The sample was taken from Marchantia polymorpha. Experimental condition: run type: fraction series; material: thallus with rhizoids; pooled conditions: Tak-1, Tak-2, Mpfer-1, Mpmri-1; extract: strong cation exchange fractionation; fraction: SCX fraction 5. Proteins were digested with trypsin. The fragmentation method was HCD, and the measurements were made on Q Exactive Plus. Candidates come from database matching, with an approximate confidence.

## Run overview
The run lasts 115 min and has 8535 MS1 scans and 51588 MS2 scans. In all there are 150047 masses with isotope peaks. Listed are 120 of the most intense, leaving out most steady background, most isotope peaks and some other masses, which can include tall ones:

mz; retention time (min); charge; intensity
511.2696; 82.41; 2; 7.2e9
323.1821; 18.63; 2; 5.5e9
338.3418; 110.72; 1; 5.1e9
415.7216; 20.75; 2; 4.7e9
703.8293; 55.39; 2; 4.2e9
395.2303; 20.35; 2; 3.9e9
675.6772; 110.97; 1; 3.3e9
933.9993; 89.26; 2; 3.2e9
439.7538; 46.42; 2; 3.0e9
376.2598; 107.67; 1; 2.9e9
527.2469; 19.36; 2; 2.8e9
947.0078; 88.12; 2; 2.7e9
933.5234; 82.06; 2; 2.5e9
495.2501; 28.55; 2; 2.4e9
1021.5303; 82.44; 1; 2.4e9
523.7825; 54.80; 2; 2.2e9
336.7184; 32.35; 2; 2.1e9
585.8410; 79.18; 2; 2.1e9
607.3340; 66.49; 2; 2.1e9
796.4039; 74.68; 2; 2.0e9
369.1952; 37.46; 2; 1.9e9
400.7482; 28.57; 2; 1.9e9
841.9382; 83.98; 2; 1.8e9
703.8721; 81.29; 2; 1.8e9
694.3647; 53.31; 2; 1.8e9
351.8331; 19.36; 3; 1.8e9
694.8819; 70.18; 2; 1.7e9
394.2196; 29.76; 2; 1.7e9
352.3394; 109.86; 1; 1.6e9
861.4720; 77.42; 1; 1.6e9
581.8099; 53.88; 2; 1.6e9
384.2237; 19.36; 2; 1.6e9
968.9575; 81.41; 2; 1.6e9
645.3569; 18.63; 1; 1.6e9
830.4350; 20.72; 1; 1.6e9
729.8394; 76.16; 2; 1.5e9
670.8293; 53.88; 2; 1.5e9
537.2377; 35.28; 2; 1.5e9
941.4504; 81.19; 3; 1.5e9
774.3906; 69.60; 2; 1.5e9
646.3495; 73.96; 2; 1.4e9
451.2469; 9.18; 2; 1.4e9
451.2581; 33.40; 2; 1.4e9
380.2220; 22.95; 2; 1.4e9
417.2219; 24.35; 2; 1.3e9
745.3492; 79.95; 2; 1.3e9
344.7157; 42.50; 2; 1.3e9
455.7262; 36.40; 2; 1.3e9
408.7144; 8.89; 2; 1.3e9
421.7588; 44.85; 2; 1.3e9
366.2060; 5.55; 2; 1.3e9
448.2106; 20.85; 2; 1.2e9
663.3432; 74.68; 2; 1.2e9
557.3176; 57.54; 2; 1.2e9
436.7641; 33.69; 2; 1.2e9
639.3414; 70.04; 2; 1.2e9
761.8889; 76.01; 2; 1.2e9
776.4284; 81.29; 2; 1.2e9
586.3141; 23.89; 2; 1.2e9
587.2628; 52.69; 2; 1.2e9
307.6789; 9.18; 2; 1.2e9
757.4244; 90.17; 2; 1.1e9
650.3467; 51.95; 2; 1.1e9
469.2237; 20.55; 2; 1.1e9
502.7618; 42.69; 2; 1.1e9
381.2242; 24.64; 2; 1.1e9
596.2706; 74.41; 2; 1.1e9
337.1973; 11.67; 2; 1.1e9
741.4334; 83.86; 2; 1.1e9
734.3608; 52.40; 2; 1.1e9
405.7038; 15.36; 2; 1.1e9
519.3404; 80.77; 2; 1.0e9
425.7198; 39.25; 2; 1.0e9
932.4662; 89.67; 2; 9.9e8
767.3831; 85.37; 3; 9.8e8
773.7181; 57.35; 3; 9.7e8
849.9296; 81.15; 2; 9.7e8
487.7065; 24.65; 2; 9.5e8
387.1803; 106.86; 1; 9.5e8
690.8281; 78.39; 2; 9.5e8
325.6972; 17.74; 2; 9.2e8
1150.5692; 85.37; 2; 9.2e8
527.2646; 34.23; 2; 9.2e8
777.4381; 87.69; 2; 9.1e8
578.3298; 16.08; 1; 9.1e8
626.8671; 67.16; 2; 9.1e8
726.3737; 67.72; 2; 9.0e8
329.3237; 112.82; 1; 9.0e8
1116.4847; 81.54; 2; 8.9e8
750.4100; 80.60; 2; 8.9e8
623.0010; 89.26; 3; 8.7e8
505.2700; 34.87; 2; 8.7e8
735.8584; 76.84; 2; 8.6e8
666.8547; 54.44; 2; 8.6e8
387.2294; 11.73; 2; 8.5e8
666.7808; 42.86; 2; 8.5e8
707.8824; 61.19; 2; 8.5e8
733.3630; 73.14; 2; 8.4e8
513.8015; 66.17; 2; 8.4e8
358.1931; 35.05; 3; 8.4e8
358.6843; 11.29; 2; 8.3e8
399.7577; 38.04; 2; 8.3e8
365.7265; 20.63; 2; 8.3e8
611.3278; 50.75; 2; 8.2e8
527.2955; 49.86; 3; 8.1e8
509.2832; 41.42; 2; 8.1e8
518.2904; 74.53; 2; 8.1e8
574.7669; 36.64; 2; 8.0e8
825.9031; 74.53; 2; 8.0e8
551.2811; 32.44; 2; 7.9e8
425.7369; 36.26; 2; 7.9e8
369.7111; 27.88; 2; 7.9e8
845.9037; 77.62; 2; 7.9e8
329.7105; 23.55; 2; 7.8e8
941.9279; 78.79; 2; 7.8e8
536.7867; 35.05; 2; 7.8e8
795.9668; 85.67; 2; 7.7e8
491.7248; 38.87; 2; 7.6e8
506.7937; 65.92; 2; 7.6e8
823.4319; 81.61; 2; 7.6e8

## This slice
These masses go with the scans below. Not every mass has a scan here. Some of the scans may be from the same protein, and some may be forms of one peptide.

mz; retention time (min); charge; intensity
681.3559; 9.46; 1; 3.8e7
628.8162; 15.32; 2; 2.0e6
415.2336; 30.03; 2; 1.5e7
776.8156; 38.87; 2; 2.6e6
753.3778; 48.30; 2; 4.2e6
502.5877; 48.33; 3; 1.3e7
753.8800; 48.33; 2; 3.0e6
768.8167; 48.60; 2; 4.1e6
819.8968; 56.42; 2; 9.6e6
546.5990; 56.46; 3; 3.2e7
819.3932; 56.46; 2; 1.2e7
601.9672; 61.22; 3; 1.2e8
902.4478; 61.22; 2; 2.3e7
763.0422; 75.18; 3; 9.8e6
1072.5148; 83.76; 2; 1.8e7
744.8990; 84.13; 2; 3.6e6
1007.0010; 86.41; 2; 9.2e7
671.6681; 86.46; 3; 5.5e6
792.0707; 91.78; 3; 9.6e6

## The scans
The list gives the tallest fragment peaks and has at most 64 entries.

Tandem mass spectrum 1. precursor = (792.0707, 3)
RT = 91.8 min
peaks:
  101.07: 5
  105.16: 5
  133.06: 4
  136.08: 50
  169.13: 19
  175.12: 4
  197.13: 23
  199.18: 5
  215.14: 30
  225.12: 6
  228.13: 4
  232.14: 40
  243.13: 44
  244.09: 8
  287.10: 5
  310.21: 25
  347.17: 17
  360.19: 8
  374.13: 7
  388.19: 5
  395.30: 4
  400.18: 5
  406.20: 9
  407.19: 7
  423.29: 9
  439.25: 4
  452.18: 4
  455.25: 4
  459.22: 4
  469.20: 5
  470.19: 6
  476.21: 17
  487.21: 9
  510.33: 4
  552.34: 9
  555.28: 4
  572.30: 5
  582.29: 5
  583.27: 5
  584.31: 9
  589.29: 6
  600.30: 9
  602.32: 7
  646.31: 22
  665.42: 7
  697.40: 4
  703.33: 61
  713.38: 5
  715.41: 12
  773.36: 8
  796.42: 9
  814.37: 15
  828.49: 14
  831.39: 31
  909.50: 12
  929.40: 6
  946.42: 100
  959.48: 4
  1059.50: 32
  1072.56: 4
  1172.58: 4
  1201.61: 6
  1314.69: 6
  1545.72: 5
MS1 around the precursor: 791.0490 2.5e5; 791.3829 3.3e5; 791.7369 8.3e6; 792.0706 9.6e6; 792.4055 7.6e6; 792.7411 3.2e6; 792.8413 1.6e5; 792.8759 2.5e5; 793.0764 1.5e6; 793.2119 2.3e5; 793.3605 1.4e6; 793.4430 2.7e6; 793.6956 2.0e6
Assignments: -
ID: none found

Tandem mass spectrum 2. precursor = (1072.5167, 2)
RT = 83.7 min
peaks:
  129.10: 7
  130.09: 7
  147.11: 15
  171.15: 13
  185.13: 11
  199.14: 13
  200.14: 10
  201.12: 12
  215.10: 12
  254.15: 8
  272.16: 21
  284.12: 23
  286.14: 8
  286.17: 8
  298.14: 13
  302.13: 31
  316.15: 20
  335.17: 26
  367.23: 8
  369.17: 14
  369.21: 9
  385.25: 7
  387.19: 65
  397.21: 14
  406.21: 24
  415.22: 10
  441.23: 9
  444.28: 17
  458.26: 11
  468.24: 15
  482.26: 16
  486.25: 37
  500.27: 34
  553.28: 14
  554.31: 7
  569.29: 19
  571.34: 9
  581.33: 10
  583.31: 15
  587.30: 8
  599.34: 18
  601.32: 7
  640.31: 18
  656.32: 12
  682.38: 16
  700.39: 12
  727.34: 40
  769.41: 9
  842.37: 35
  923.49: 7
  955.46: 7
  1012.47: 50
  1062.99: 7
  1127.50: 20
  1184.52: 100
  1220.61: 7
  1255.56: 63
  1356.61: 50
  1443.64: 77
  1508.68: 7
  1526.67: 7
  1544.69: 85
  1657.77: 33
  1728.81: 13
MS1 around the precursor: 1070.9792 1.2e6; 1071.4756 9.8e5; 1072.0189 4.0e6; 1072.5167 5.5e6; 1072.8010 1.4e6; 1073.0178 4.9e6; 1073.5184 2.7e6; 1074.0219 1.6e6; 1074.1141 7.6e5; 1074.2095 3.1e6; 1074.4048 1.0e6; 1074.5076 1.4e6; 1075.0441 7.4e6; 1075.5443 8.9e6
Assignments: 129.10 is y1-H2O | 130.09 is y1-NH3 | 147.11 is y1 | 185.13 is internal LA | 201.12 is internal SL | 215.10 is b2 | 254.15 is internal SLA-H2O | 272.16 is internal SLA | 284.12 is b3-H2O | 286.14 is internal DGI | 286.17 is internal ALT | 298.14 is internal DSL-H2O | 302.13 is b3 | 316.15 is internal DSL | 335.17 is y3 | 385.25 is internal SLAL | 387.19 is internal DSLA | 397.21 is b4-H2O | 406.21 is y4 | 415.22 is b4 | 458.26 is a5 | 486.25 is b5 | 553.28 is y5 | 571.34 is a6 | 581.33 is b6-H2O | 599.34 is b6 | 640.31 is y6 | 682.38 is b7-H2O | 700.39 is b7 | 727.34 is y7 | 769.41 is b8-H2O | 842.37 is y8 | 955.46 is y9 | 1012.47 is y10 | 1127.50 is y11 | 1184.52 is y12 | 1255.56 is y13 | 1356.61 is y14 | 1443.64 is y15 | 1526.67 is y16-H2O | 1544.69 is y16 | 1657.77 is y17 | 1728.81 is y18
ID: VDSLALTSTAGDGIDSSFAGMK as its M+1 isotope (confidence 99%)
Source protein: Eukaryotic translation initiation factor 2 subunit beta (AXG93_1024s1010, A0A176VPK6)

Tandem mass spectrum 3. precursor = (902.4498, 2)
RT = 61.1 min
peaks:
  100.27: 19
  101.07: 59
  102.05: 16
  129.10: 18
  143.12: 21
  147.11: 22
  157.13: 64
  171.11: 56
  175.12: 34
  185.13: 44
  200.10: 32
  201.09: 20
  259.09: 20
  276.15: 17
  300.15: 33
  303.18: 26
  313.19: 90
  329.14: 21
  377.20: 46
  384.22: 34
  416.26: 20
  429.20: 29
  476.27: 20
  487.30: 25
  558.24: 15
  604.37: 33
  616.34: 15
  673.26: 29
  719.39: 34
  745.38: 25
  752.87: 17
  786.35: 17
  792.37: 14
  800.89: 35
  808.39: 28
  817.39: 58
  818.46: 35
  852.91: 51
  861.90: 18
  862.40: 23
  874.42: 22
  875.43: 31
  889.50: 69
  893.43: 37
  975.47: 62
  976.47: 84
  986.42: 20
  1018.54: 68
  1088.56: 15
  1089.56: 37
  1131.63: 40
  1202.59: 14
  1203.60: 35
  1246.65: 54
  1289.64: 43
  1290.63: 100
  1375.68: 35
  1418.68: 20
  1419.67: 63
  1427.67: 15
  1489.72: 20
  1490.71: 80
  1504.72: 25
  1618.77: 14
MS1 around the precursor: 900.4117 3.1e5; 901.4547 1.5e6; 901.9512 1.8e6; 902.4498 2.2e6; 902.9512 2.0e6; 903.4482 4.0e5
Assignments: 102.05 is immonium E | 129.10 is y1-H2O | 143.12 is a2 | 147.11 is y1 | 171.11 is b2 | 201.09 is internal AE | 259.09 is internal EE | 276.15 is y2 | 300.15 is b3 | 377.20 is y3 | 429.20 is b4 | 476.27 is y4 | 558.24 is b5 | 604.37 is y5 | 673.26 is b6 | 719.39 is y6 | 752.87 is y13^2+ | 786.35 is b7 | 817.39 is y14^2+ | 818.46 is y7 | 852.91 is y15^2+ | 889.50 is y8 | 893.43 is parent-H2O^2+ | 986.42 is b9 | 1018.54 is y9 | 1131.63 is y10 | 1246.65 is y11 | 1375.68 is y12 | 1427.67 is b13 | 1504.72 is y13
ID: VAEEEDLEAVDKVTEK (confidence 99%)
Source protein: Eukaryotic translation initiation factor 2 subunit beta (AXG93_1024s1010, A0A176VPK6)

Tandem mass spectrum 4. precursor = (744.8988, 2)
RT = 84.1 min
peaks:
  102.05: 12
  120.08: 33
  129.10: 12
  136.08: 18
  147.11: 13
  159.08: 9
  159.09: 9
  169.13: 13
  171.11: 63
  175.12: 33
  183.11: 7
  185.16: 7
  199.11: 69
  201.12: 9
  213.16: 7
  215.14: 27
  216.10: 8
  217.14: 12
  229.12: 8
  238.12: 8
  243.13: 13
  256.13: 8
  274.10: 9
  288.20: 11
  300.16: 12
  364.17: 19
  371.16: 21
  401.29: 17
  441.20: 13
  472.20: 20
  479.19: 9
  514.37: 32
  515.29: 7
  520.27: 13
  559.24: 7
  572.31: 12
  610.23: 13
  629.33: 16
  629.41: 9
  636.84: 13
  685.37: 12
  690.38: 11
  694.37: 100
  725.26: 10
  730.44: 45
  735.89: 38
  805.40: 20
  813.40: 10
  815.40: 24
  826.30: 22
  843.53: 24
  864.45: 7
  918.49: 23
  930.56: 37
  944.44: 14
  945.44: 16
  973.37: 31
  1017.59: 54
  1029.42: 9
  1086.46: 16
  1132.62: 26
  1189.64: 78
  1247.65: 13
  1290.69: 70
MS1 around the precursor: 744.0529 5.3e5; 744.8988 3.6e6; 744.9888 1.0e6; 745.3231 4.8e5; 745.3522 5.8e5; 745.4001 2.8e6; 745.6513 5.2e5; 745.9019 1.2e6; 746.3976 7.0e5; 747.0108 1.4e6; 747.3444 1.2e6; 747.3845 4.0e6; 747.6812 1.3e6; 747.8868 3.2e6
Assignments: 159.08 is internal TG | 171.11 is a2 | 175.12 is y1 | 183.11 is internal SL-H2O | 199.11 is b2 | 201.12 is internal SL | 215.14 is internal LT | 229.12 is internal DI | 238.12 is internal PTG-H2O | 256.13 is internal PTG | 274.10 is internal TGD | 288.20 is y2 | 300.16 is b3 | 371.16 is internal PTGD | 401.29 is y3 | 472.20 is b5 | 514.37 is y4 | 559.24 is b6 | 636.84 is y12-H2O^2+ | 685.37 is y13-H2O^2+ | 694.37 is y13^2+ | 730.44 is y6 | 735.89 is parent-H2O^2+ | 843.53 is y7 | 930.56 is y8 | 1017.59 is y9 | 1132.62 is y10 | 1189.64 is y11 | 1290.69 is y12
ID: TPTGDSSLTDILLR (confidence 99%)
Source protein: BLOC-1-related complex subunit 5 (Mp_5g22150, A0AAF6BL10)

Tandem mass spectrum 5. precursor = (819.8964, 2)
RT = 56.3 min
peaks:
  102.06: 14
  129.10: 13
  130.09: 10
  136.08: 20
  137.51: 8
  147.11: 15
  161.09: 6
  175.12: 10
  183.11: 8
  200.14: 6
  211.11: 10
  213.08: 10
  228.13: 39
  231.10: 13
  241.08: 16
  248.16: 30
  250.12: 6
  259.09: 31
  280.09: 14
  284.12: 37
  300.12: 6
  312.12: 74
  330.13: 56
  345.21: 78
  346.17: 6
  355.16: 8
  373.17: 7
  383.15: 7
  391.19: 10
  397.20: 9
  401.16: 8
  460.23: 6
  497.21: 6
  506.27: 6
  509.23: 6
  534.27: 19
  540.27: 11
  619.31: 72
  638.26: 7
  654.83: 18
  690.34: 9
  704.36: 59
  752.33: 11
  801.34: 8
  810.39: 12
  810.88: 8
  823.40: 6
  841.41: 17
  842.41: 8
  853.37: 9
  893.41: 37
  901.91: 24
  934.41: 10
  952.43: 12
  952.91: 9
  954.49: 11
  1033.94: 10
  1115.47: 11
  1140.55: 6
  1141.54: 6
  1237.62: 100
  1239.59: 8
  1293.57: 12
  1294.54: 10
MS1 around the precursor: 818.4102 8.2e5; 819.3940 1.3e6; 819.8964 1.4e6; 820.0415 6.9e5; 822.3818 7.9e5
Assignments: 102.06 is a1 | 129.10 is y1-H2O | 130.09 is y1-NH3 | 147.11 is y1 | 213.08 is internal DP | 231.10 is a2 | 241.08 is b2-H2O | 248.16 is y2 | 259.09 is b2 | 284.12 is internal PGE | 312.12 is b3-H2O | 330.13 is b3 | 345.21 is y3 | 355.16 is internal APGE | 373.17 is a4 | 383.15 is b4-H2O | 397.20 is internal PGEI | 401.16 is b4 | 460.23 is y4 | 497.21 is internal HPFD | 534.27 is internal PGEIH | 619.31 is y11^2+ | 654.83 is y12^2+ | 690.34 is y13^2+ | 704.36 is y6 | 810.39 is parent-H2O^2+ | 810.88 is parent-NH3^2+ | 823.40 is y7-H2O | 841.41 is y7 | 1140.55 is y10 | 1237.62 is y11 | 1293.57 is b12
ID: EEAAPGEIHPFDPTK as its M+1 isotope (confidence 99%)
Source protein: Eukaryotic translation initiation factor 2 subunit beta (AXG93_1024s1010, A0A176VPK6)

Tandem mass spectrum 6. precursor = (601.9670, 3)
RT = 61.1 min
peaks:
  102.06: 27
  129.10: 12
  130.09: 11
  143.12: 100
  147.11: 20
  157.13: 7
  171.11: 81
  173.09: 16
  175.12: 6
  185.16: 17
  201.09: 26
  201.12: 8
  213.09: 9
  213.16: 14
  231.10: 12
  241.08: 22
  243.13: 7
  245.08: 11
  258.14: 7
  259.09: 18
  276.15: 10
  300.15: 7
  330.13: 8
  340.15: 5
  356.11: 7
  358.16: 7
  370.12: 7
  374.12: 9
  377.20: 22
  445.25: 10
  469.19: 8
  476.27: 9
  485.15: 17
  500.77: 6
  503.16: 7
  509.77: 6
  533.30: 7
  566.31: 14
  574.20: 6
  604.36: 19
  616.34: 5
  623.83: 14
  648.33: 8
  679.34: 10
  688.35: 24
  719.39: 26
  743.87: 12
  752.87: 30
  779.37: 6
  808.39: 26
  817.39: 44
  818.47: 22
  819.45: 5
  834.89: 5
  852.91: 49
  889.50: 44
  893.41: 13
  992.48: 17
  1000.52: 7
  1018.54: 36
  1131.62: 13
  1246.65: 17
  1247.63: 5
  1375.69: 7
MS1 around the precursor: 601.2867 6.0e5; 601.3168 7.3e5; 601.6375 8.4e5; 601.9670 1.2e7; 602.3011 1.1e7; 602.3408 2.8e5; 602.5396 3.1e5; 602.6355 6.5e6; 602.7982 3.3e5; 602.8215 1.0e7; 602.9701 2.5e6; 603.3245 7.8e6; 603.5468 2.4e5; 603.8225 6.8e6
Same neutral mass as scan 3, in a different charge state and at about the same time. The peaks in common include scan 3's y8, y9, y10, y11, y12, y13^2+, y14^2+ and y15^2+.
Assignments: 102.06 is immonium E | 129.10 is y1-H2O | 130.09 is y1-NH3 | 143.12 is a2 | 147.11 is y1 | 171.11 is b2 | 173.09 is internal AE-CO | 201.09 is internal AE | 201.12 is internal VT | 213.09 is internal TE-H2O | 231.10 is internal TE | 241.08 is internal EE-H2O | 243.13 is internal LE | 245.08 is internal ED | 258.14 is y2-H2O | 259.09 is internal EE | 276.15 is y2 | 300.15 is b3 | 330.13 is internal AEE | 340.15 is internal EDL-H2O | 356.11 is internal EED-H2O | 358.16 is internal EDL | 374.12 is internal EED | 377.20 is y3 | 445.25 is y8^2+ | 476.27 is y4 | 500.77 is y9-H2O^2+ | 503.16 is internal EEED | 509.77 is y9^2+ | 566.31 is y10^2+ | 604.36 is y5 | 623.83 is y11^2+ | 679.34 is y12-H2O^2+ | 688.35 is y12^2+ | 719.39 is y6 | 743.87 is y13-H2O^2+ | 752.87 is y13^2+ | 808.39 is y14-H2O^2+ | 817.39 is y14^2+ | 852.91 is y15^2+ | 889.50 is y8 | 1000.52 is y9-H2O | 1018.54 is y9 | 1131.62 is y10 | 1246.65 is y11 | 1375.69 is y12
ID: VAEEEDLEAVDKVTEK (confidence 99%)
Source protein: Eukaryotic translation initiation factor 2 subunit beta (AXG93_1024s1010, A0A176VPK6)
Likely co-fragmented peptide: LVVNMDGTVTR, charge 2, m/z 602.82; its peaks: 175.12 is y1 | 213.16 is b2 | 533.30 is y5 | 648.33 is y6 | 779.37 is y7 | 893.41 is y8 | 992.48 is y9

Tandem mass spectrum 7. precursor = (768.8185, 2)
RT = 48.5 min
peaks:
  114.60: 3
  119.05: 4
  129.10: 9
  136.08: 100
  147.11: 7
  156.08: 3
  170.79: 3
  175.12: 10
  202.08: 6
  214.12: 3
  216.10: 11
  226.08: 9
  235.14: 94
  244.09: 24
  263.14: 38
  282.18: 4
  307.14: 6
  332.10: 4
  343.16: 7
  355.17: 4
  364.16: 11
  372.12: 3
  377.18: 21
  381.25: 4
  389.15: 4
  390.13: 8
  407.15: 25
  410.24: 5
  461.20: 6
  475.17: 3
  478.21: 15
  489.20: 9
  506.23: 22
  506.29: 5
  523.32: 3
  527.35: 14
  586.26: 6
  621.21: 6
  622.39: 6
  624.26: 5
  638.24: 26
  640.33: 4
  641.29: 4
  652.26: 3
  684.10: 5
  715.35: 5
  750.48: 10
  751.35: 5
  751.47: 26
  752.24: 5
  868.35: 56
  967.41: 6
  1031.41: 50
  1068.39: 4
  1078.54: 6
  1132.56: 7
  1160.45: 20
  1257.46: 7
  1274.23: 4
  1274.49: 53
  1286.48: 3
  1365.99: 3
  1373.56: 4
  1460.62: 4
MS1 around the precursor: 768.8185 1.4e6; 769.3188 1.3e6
Assignments: 129.10 is y1-H2O | 136.08 is immonium Y | 147.11 is y1 | 214.12 is internal VN | 216.10 is internal NE-CO | 226.08 is internal NE-H2O | 235.14 is a2 | 244.09 is internal NE | 263.14 is b2 | 307.14 is y2 | 332.10 is internal C[Carbamidomethyl]NG | 343.16 is internal VNE | 364.16 is y3 | 377.18 is b3 | 389.15 is internal NEY-H2O | 407.15 is internal NEY | 478.21 is y4 | 489.20 is b4-NH3 | 506.23 is b4 | 621.21 is y5-NH3 | 638.24 is y5 | 652.26 is b5-NH3 | 868.35 is y7 | 1031.41 is y8 | 1160.45 is y9 | 1257.46 is y10-NH3 | 1274.49 is y10 | 1373.56 is y11
ID: YVNEYVMC[Carbamidomethyl]NGC[Carbamidomethyl]K (confidence 99%)
Source protein: Eukaryotic translation initiation factor 2 subunit beta (AXG93_1024s1010, A0A176VPK6)

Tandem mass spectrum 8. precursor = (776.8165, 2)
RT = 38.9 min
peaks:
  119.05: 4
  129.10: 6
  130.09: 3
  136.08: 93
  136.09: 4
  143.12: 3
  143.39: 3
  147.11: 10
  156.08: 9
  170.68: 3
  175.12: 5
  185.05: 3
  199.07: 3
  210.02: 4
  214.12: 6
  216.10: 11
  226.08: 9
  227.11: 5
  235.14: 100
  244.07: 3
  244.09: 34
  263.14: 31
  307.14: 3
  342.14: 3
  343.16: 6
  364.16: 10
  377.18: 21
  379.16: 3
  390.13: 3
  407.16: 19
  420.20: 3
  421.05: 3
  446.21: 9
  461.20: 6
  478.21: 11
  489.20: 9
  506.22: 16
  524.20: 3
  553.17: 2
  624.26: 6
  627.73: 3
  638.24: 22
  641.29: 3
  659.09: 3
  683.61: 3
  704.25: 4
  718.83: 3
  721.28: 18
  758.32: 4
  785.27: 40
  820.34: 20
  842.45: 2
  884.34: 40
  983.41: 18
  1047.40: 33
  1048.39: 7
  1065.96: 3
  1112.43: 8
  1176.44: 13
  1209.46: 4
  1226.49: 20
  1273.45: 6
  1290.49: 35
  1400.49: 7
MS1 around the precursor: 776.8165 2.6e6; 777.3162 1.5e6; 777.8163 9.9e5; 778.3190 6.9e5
Compared with scan 7, this peptide measures about 16.00 Da heavier. Shared peaks include that scan's b2, b3, b4, y1, y2, y3, y4 and y5. Shifted by that mass: that scan's y7 to 884.34, y8 to 1047.40, y9 to 1176.44, y10 to 1290.49.
Assignments: 129.10 is y1-H2O | 130.09 is y1-NH3 | 136.08 is immonium Y | 147.11 is y1 | 214.12 is internal VN | 216.10 is internal NE-CO | 226.08 is internal NE-H2O | 235.14 is a2 | 244.09 is internal NE | 263.14 is b2 | 307.14 is y2 | 343.16 is internal VNE | 364.16 is y3 | 377.18 is b3 | 407.16 is internal NEY | 478.21 is y4 | 489.20 is b4-NH3 | 506.22 is b4 | 524.20 is y8^2+ | 638.24 is y5 | 721.28 is y6-CH4SO | 785.27 is y6 | 820.34 is y7-CH4SO | 884.34 is y7 | 983.41 is y8-CH4SO | 1047.40 is y8 | 1176.44 is y9 | 1226.49 is y10-CH4SO | 1273.45 is y10-NH3 | 1290.49 is y10
ID: YVNEYVM[Oxidation]C[Carbamidomethyl]NGC[Carbamidomethyl]K (confidence 99%)
Source protein: Eukaryotic translation initiation factor 2 subunit beta (AXG93_1024s1010, A0A176VPK6)

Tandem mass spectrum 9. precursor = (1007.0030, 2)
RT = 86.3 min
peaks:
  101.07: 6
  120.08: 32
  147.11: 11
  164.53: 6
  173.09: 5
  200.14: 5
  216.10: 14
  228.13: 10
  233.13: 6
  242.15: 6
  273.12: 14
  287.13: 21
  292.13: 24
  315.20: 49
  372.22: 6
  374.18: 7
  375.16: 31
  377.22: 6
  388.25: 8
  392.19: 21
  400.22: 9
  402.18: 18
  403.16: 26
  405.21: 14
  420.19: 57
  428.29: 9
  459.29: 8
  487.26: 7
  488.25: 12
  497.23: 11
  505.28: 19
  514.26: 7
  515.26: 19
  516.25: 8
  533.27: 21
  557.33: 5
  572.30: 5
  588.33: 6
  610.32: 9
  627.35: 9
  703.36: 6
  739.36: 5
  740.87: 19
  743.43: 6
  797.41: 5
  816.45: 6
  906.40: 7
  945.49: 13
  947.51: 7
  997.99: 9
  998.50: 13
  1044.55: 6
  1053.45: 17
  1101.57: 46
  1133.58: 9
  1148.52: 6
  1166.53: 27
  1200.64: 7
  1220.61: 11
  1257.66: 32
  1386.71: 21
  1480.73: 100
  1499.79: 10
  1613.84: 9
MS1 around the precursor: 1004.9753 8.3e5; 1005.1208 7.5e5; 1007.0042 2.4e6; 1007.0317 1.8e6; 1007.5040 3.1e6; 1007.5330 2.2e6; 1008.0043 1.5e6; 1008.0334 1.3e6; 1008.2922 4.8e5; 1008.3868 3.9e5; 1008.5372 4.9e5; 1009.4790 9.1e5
Assignments: 101.07 is a1 | 120.08 is immonium F | 147.11 is y1 | 200.14 is y2-H2O | 216.10 is b2 | 273.12 is b3 | 292.13 is internal SGF | 315.20 is y3 | 392.19 is a4 | 402.18 is b4-H2O | 403.16 is b4-NH3 | 405.21 is internal SGFI | 420.19 is b4 | 428.29 is y4 | 505.28 is a5 | 515.26 is b5-H2O | 533.27 is b5 | 557.33 is y5 | 740.87 is y14^2+ | 743.43 is y7 | 797.41 is y15^2+ | 947.51 is y9 | 997.99 is parent-H2O^2+ | 998.50 is parent-H2O^2+ isotope | 1133.58 is y11 | 1220.61 is y12 | 1480.73 is y14
ID: QSGFIPYSGEGFSVEIPAK (confidence 99%)
Source protein: 23 kDa subunit of oxygen evolving system of photosystem II (AXG93_3817s1310, A0A176W0G6)

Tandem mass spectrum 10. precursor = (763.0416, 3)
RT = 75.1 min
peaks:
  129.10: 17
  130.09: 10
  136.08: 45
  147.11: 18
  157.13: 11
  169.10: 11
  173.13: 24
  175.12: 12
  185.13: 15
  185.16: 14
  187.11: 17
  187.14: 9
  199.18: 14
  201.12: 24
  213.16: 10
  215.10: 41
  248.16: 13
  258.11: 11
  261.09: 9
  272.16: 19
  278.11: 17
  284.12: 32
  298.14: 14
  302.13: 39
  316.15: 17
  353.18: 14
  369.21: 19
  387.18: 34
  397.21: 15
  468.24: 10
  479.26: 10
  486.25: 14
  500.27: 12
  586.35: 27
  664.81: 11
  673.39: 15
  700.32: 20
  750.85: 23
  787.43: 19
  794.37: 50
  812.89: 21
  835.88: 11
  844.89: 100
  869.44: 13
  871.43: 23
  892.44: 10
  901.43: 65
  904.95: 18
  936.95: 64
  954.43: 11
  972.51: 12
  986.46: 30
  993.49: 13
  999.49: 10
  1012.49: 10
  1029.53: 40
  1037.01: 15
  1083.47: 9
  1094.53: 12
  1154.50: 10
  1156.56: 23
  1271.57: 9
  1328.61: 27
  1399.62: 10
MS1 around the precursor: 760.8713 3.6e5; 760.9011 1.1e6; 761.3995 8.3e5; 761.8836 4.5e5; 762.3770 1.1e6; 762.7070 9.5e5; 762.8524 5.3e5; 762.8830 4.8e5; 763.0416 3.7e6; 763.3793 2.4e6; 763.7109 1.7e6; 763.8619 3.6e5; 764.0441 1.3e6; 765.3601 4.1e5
Assignments: 129.10 is y1-H2O | 130.09 is y1-NH3 | 147.11 is y1 | 157.13 is internal LA-CO | 173.13 is internal SL-CO | 185.13 is internal LA | 187.11 is a2 | 201.12 is internal SL | 215.10 is b2 | 272.16 is internal SLA | 284.12 is b3-H2O | 298.14 is internal DSL-H2O | 302.13 is b3 | 316.15 is internal DSL | 387.18 is internal DSLA | 397.21 is b4-H2O | 468.24 is b5-H2O | 479.26 is y4 | 486.25 is b5 | 664.81 is y13^2+ | 700.32 is y14^2+ | 750.85 is y15^2+ | 794.37 is y16^2+ | 835.88 is y17-H2O^2+ | 844.89 is y17^2+ | 869.44 is y18-CH4SO^2+ | 871.43 is y8 | 901.43 is y18^2+ | 904.95 is y19-CH4SO^2+ | 936.95 is y19^2+ | 986.46 is y9 | 993.49 is y20^2+ | 1037.01 is y21^2+ | 1094.53 is y22^2+ | 1156.56 is y11 | 1271.57 is y12 | 1328.61 is y13
ID: VDSLALTSTAGDGIDSSFAGM[Oxidation]KK (confidence 99%)
Source protein: Eukaryotic translation initiation factor 2 subunit beta (AXG93_1024s1010, A0A176VPK6)

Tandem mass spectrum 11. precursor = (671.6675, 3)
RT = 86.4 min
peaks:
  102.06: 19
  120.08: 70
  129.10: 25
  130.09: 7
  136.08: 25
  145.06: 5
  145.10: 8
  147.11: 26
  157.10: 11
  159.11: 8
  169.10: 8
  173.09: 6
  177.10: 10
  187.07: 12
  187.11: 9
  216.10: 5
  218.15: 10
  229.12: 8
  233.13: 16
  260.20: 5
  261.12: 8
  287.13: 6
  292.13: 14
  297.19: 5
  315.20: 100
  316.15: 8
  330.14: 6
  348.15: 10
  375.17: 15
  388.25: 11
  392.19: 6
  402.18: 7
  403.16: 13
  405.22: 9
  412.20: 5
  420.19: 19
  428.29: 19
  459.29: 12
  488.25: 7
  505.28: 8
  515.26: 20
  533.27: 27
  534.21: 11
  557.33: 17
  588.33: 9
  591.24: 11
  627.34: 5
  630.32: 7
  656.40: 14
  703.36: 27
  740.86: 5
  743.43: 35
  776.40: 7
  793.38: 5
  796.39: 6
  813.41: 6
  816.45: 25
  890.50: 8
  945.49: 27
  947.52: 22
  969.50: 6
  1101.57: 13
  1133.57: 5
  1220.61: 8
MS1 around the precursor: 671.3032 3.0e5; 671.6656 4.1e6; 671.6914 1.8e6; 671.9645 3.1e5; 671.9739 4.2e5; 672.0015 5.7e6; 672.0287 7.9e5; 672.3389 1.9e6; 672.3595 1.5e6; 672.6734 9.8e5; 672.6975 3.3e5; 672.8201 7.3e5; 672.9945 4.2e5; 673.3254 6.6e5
The same neutral mass as scan 9, in a different charge state and at about the same time. Recurring here: scan 9's y3, y4, y5, y7, y9, y11, y12 and y14^2+.
Assignments: 102.06 is immonium E | 120.08 is immonium F | 129.10 is y1-H2O | 130.09 is y1-NH3 | 136.08 is immonium Y | 145.06 is internal SG | 147.11 is y1 | 159.11 is internal SV-CO | 169.10 is internal PA | 187.07 is internal GE | 187.11 is internal SV | 216.10 is b2 | 218.15 is y2 | 229.12 is internal VE | 233.13 is internal PY-CO | 261.12 is internal PY | 292.13 is internal SGF | 297.19 is y3-H2O | 315.20 is y3 | 316.15 is internal SVE | 330.14 is internal PYS-H2O | 348.15 is internal PYS | 392.19 is a4 | 402.18 is b4-H2O | 403.16 is b4-NH3 | 405.22 is internal SGFI | 420.19 is b4 | 428.29 is y4 | 515.26 is b5-H2O | 533.27 is b5 | 557.33 is y5 | 591.24 is internal PYSGEG | 630.32 is b6 | 656.40 is y6 | 740.86 is y14^2+ | 743.43 is y7 | 793.38 is b7 | 890.50 is y8 | 947.52 is y9 | 1133.57 is y11 | 1220.61 is y12
ID: QSGFIPYSGEGFSVEIPAK (confidence 99%)
Source protein: 23 kDa subunit of oxygen evolving system of photosystem II (AXG93_3817s1310, A0A176W0G6)

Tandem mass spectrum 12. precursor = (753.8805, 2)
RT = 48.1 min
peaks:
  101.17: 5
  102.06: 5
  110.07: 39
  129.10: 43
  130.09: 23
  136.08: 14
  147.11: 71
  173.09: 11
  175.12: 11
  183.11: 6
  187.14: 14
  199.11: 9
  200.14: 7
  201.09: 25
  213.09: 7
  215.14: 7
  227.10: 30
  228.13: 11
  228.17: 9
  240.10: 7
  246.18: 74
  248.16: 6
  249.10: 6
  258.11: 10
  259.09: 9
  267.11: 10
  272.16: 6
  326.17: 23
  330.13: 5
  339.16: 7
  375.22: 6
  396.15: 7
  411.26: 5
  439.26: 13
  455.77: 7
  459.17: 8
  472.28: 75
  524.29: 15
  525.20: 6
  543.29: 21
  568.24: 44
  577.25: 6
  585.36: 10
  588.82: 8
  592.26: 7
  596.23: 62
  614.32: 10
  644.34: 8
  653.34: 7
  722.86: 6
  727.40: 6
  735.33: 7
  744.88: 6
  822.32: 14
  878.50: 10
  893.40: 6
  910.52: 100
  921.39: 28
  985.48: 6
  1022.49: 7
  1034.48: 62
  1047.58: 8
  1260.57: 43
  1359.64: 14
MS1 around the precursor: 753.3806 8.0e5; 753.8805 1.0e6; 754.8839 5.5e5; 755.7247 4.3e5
Assignments: 102.06 is immonium E | 110.07 is immonium H | 129.10 is y1-H2O | 130.09 is y1-NH3 | 147.11 is y1 | 173.09 is a2 | 199.11 is internal PE-CO | 201.09 is b2 | 227.10 is internal PE | 228.17 is y2-H2O | 246.18 is y2 | 249.10 is internal EH-H2O | 259.09 is internal EE | 267.11 is internal EH | 326.17 is internal PEV | 330.13 is b3 | 375.22 is y3 | 396.15 is internal EEH | 439.26 is internal PEVL | 455.77 is y8^2+ | 459.17 is b4 | 472.28 is y4 | 524.29 is y9^2+ | 525.20 is internal EEEH | 568.24 is a5 | 585.36 is y5 | 588.82 is y10^2+ | 596.23 is b5 | 644.34 is y11-H2O^2+ | 653.34 is y11^2+ | 822.32 is b7 | 893.40 is a8 | 910.52 is y8 | 921.39 is b8 | 1034.48 is b9 | 1047.58 is y9 | 1260.57 is b11 | 1359.64 is b12
ID: AEEEHPEVLPEVK as its M+1 isotope (confidence 99%)
Source protein: Eukaryotic translation initiation factor 2 subunit beta (AXG93_1024s1010, A0A176VPK6)

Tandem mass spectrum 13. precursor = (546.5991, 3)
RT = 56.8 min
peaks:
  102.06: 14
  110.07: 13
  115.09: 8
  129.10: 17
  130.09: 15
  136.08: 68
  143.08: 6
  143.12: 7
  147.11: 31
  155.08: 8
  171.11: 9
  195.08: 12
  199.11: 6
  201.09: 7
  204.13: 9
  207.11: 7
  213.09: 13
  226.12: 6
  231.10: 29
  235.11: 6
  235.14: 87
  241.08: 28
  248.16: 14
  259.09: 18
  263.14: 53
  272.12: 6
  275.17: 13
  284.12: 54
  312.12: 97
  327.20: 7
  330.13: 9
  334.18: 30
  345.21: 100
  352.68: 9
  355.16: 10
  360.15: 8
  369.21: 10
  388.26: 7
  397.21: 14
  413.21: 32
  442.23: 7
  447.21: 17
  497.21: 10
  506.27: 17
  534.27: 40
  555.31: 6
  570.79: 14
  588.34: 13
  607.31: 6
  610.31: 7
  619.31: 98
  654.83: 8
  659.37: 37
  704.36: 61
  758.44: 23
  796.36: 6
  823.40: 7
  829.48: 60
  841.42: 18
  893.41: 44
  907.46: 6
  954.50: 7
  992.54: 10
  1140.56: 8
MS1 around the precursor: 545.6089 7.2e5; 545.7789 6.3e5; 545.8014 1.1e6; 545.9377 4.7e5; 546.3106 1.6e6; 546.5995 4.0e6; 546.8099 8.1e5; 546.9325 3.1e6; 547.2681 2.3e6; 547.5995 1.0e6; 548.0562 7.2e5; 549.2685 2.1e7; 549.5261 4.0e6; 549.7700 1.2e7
Assignments: 102.06 is a1 | 110.07 is immonium H | 115.09 is internal AA-CO | 129.10 is y1-H2O | 130.09 is y1-NH3 | 143.08 is internal AA | 147.11 is y1 | 155.08 is internal PG | 171.11 is internal PT-CO | 199.11 is internal PT | 201.09 is internal EA | 213.09 is internal DP | 226.12 is internal APG | 231.10 is a2 | 241.08 is b2-H2O | 248.16 is y2 | 259.09 is b2 | 272.12 is internal EAA | 284.12 is internal PGE | 312.12 is b3-H2O | 327.20 is y3-H2O | 330.13 is b3 | 345.21 is y3 | 352.68 is y6^2+ | 355.16 is internal APGE | 360.15 is internal PFD | 397.21 is internal PGEI | 442.23 is y4-H2O | 497.21 is internal HPFD | 534.27 is internal PGEIH | 570.79 is y10^2+ | 607.31 is y5 | 610.31 is y11-H2O^2+ | 619.31 is y11^2+ | 654.83 is y12^2+ | 704.36 is y6 | 823.40 is y7-H2O | 841.42 is y7 | 954.50 is y8 | 1140.56 is y10
ID: EEAAPGEIHPFDPTK (confidence 99%)
Source protein: Eukaryotic translation initiation factor 2 subunit beta (AXG93_1024s1010, A0A176VPK6)
Likely co-fragmented peptide: VYAVAAEIAGK, charge 2, m/z 546.31; its peaks: 204.13 is y2 | 263.14 is b2 | 275.17 is y3 | 334.18 is b3 | 388.26 is y4 | 588.34 is y6 | 659.37 is y7 | 758.44 is y8 | 829.48 is y9 | 992.54 is y10

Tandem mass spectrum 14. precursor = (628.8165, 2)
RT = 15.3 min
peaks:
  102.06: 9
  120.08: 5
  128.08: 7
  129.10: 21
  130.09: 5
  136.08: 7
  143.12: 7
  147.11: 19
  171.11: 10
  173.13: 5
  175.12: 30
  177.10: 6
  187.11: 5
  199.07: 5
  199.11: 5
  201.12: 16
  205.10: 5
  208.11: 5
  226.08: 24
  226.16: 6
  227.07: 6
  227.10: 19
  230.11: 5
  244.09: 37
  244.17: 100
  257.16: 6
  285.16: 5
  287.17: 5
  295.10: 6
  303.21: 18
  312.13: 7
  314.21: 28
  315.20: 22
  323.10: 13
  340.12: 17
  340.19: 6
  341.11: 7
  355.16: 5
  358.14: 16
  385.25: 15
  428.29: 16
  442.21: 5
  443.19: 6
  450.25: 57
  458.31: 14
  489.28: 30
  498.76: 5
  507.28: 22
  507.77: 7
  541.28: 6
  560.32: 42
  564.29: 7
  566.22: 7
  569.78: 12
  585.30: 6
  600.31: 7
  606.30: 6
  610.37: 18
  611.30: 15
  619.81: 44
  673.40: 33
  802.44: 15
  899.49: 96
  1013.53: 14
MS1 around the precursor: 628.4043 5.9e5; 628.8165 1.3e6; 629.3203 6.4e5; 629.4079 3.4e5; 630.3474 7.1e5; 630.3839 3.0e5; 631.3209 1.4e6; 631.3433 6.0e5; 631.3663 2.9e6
Assignments: 102.06 is a1 | 175.12 is y1 | 199.11 is internal PE-CO | 226.08 is b2-H2O | 227.07 is b2-NH3 | 227.10 is internal PE | 244.09 is b2 | 303.21 is y2 | 340.12 is b3-H2O | 340.19 is internal PEL | 341.11 is b3-NH3 | 358.14 is b3 | 450.25 is y8^2+ | 489.28 is y4 | 498.76 is y9-NH3^2+ | 507.28 is y9^2+ | 560.32 is y5 | 564.29 is y10^2+ | 566.22 is b5-H2O | 619.81 is parent-H2O^2+ | 673.40 is y6 | 802.44 is y7 | 899.49 is y8 | 1013.53 is y9
ID: ENNPELAGEKR (confidence 99%)
Source protein: Eukaryotic translation initiation factor 2 subunit beta (AXG93_1024s1010, A0A176VPK6)

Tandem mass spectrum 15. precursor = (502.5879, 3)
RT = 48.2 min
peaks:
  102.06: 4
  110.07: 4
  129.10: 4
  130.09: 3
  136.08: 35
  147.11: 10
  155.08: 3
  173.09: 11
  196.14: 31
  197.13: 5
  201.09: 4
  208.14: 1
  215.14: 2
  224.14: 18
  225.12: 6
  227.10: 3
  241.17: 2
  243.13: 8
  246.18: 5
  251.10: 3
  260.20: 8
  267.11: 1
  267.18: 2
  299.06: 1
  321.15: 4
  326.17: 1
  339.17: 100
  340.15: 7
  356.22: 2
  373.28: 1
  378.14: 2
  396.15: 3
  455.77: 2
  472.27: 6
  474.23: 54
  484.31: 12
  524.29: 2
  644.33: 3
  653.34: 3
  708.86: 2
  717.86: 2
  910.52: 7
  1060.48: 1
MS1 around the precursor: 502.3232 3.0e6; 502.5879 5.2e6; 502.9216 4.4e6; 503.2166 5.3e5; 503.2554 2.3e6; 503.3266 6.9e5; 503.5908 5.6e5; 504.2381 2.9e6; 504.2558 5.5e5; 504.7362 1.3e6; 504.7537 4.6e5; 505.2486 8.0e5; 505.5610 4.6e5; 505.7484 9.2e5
Assignments: 102.06 is immonium E | 110.07 is immonium H | 129.10 is y1-H2O | 130.09 is y1-NH3 | 147.11 is y1 | 173.09 is a2 | 201.09 is b2 | 246.18 is y2 | 455.77 is y8^2+ | 472.27 is y4 | 524.29 is y9^2+ | 644.33 is y11-H2O^2+ | 653.34 is y11^2+ | 708.86 is y12-H2O^2+ | 717.86 is y12^2+ | 910.52 is y8
ID: AEEEHPEVLPEVK (confidence 99%)
Source protein: Eukaryotic translation initiation factor 2 subunit beta (AXG93_1024s1010, A0A176VPK6)

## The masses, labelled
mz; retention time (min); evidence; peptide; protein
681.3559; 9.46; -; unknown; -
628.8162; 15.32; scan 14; ENNPELAGEKR; Eukaryotic translation initiation factor 2 subunit beta (A0A176VPK6)
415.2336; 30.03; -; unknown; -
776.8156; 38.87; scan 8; YVNEYVM[Oxidation]C[Carbamidomethyl]NGC[Carbamidomethyl]K; Eukaryotic translation initiation factor 2 subunit beta (A0A176VPK6)
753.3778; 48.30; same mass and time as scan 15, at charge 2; AEEEHPEVLPEVK; Eukaryotic translation initiation factor 2 subunit beta (A0A176VPK6)
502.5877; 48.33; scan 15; AEEEHPEVLPEVK; Eukaryotic translation initiation factor 2 subunit beta (A0A176VPK6)
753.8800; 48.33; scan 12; AEEEHPEVLPEVK as its M+1 isotope; Eukaryotic translation initiation factor 2 subunit beta (A0A176VPK6)
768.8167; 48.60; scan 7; YVNEYVMC[Carbamidomethyl]NGC[Carbamidomethyl]K; Eukaryotic translation initiation factor 2 subunit beta (A0A176VPK6)
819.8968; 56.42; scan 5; EEAAPGEIHPFDPTK as its M+1 isotope; Eukaryotic translation initiation factor 2 subunit beta (A0A176VPK6)
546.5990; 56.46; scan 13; EEAAPGEIHPFDPTK; Eukaryotic translation initiation factor 2 subunit beta (A0A176VPK6)
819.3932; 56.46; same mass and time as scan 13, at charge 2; EEAAPGEIHPFDPTK; Eukaryotic translation initiation factor 2 subunit beta (A0A176VPK6)
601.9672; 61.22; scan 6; VAEEEDLEAVDKVTEK; Eukaryotic translation initiation factor 2 subunit beta (A0A176VPK6)
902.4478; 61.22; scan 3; VAEEEDLEAVDKVTEK; Eukaryotic translation initiation factor 2 subunit beta (A0A176VPK6)
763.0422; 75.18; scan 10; VDSLALTSTAGDGIDSSFAGM[Oxidation]KK; Eukaryotic translation initiation factor 2 subunit beta (A0A176VPK6)
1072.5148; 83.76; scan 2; VDSLALTSTAGDGIDSSFAGMK as its M+1 isotope; Eukaryotic translation initiation factor 2 subunit beta (A0A176VPK6)
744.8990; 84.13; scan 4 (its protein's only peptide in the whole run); TPTGDSSLTDILLR; BLOC-1-related complex subunit 5 (A0AAF6BL10) (rests on one peptide)
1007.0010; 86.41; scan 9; QSGFIPYSGEGFSVEIPAK; 23 kDa subunit of oxygen evolving system of photosystem II (A0A176W0G6)
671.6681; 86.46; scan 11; QSGFIPYSGEGFSVEIPAK; 23 kDa subunit of oxygen evolving system of photosystem II (A0A176W0G6)
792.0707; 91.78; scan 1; unknown; -

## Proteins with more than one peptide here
- Scans 2, 3, 5, 6, 7, 8, 10, 12, 13, 14 and 15: 7 peptides of Eukaryotic translation initiation factor 2 subunit beta (AXG93_1024s1010, A0A176VPK6). These scans cover residues 2-29, 38-76, 146-156 and 230-241 of its 285 residues.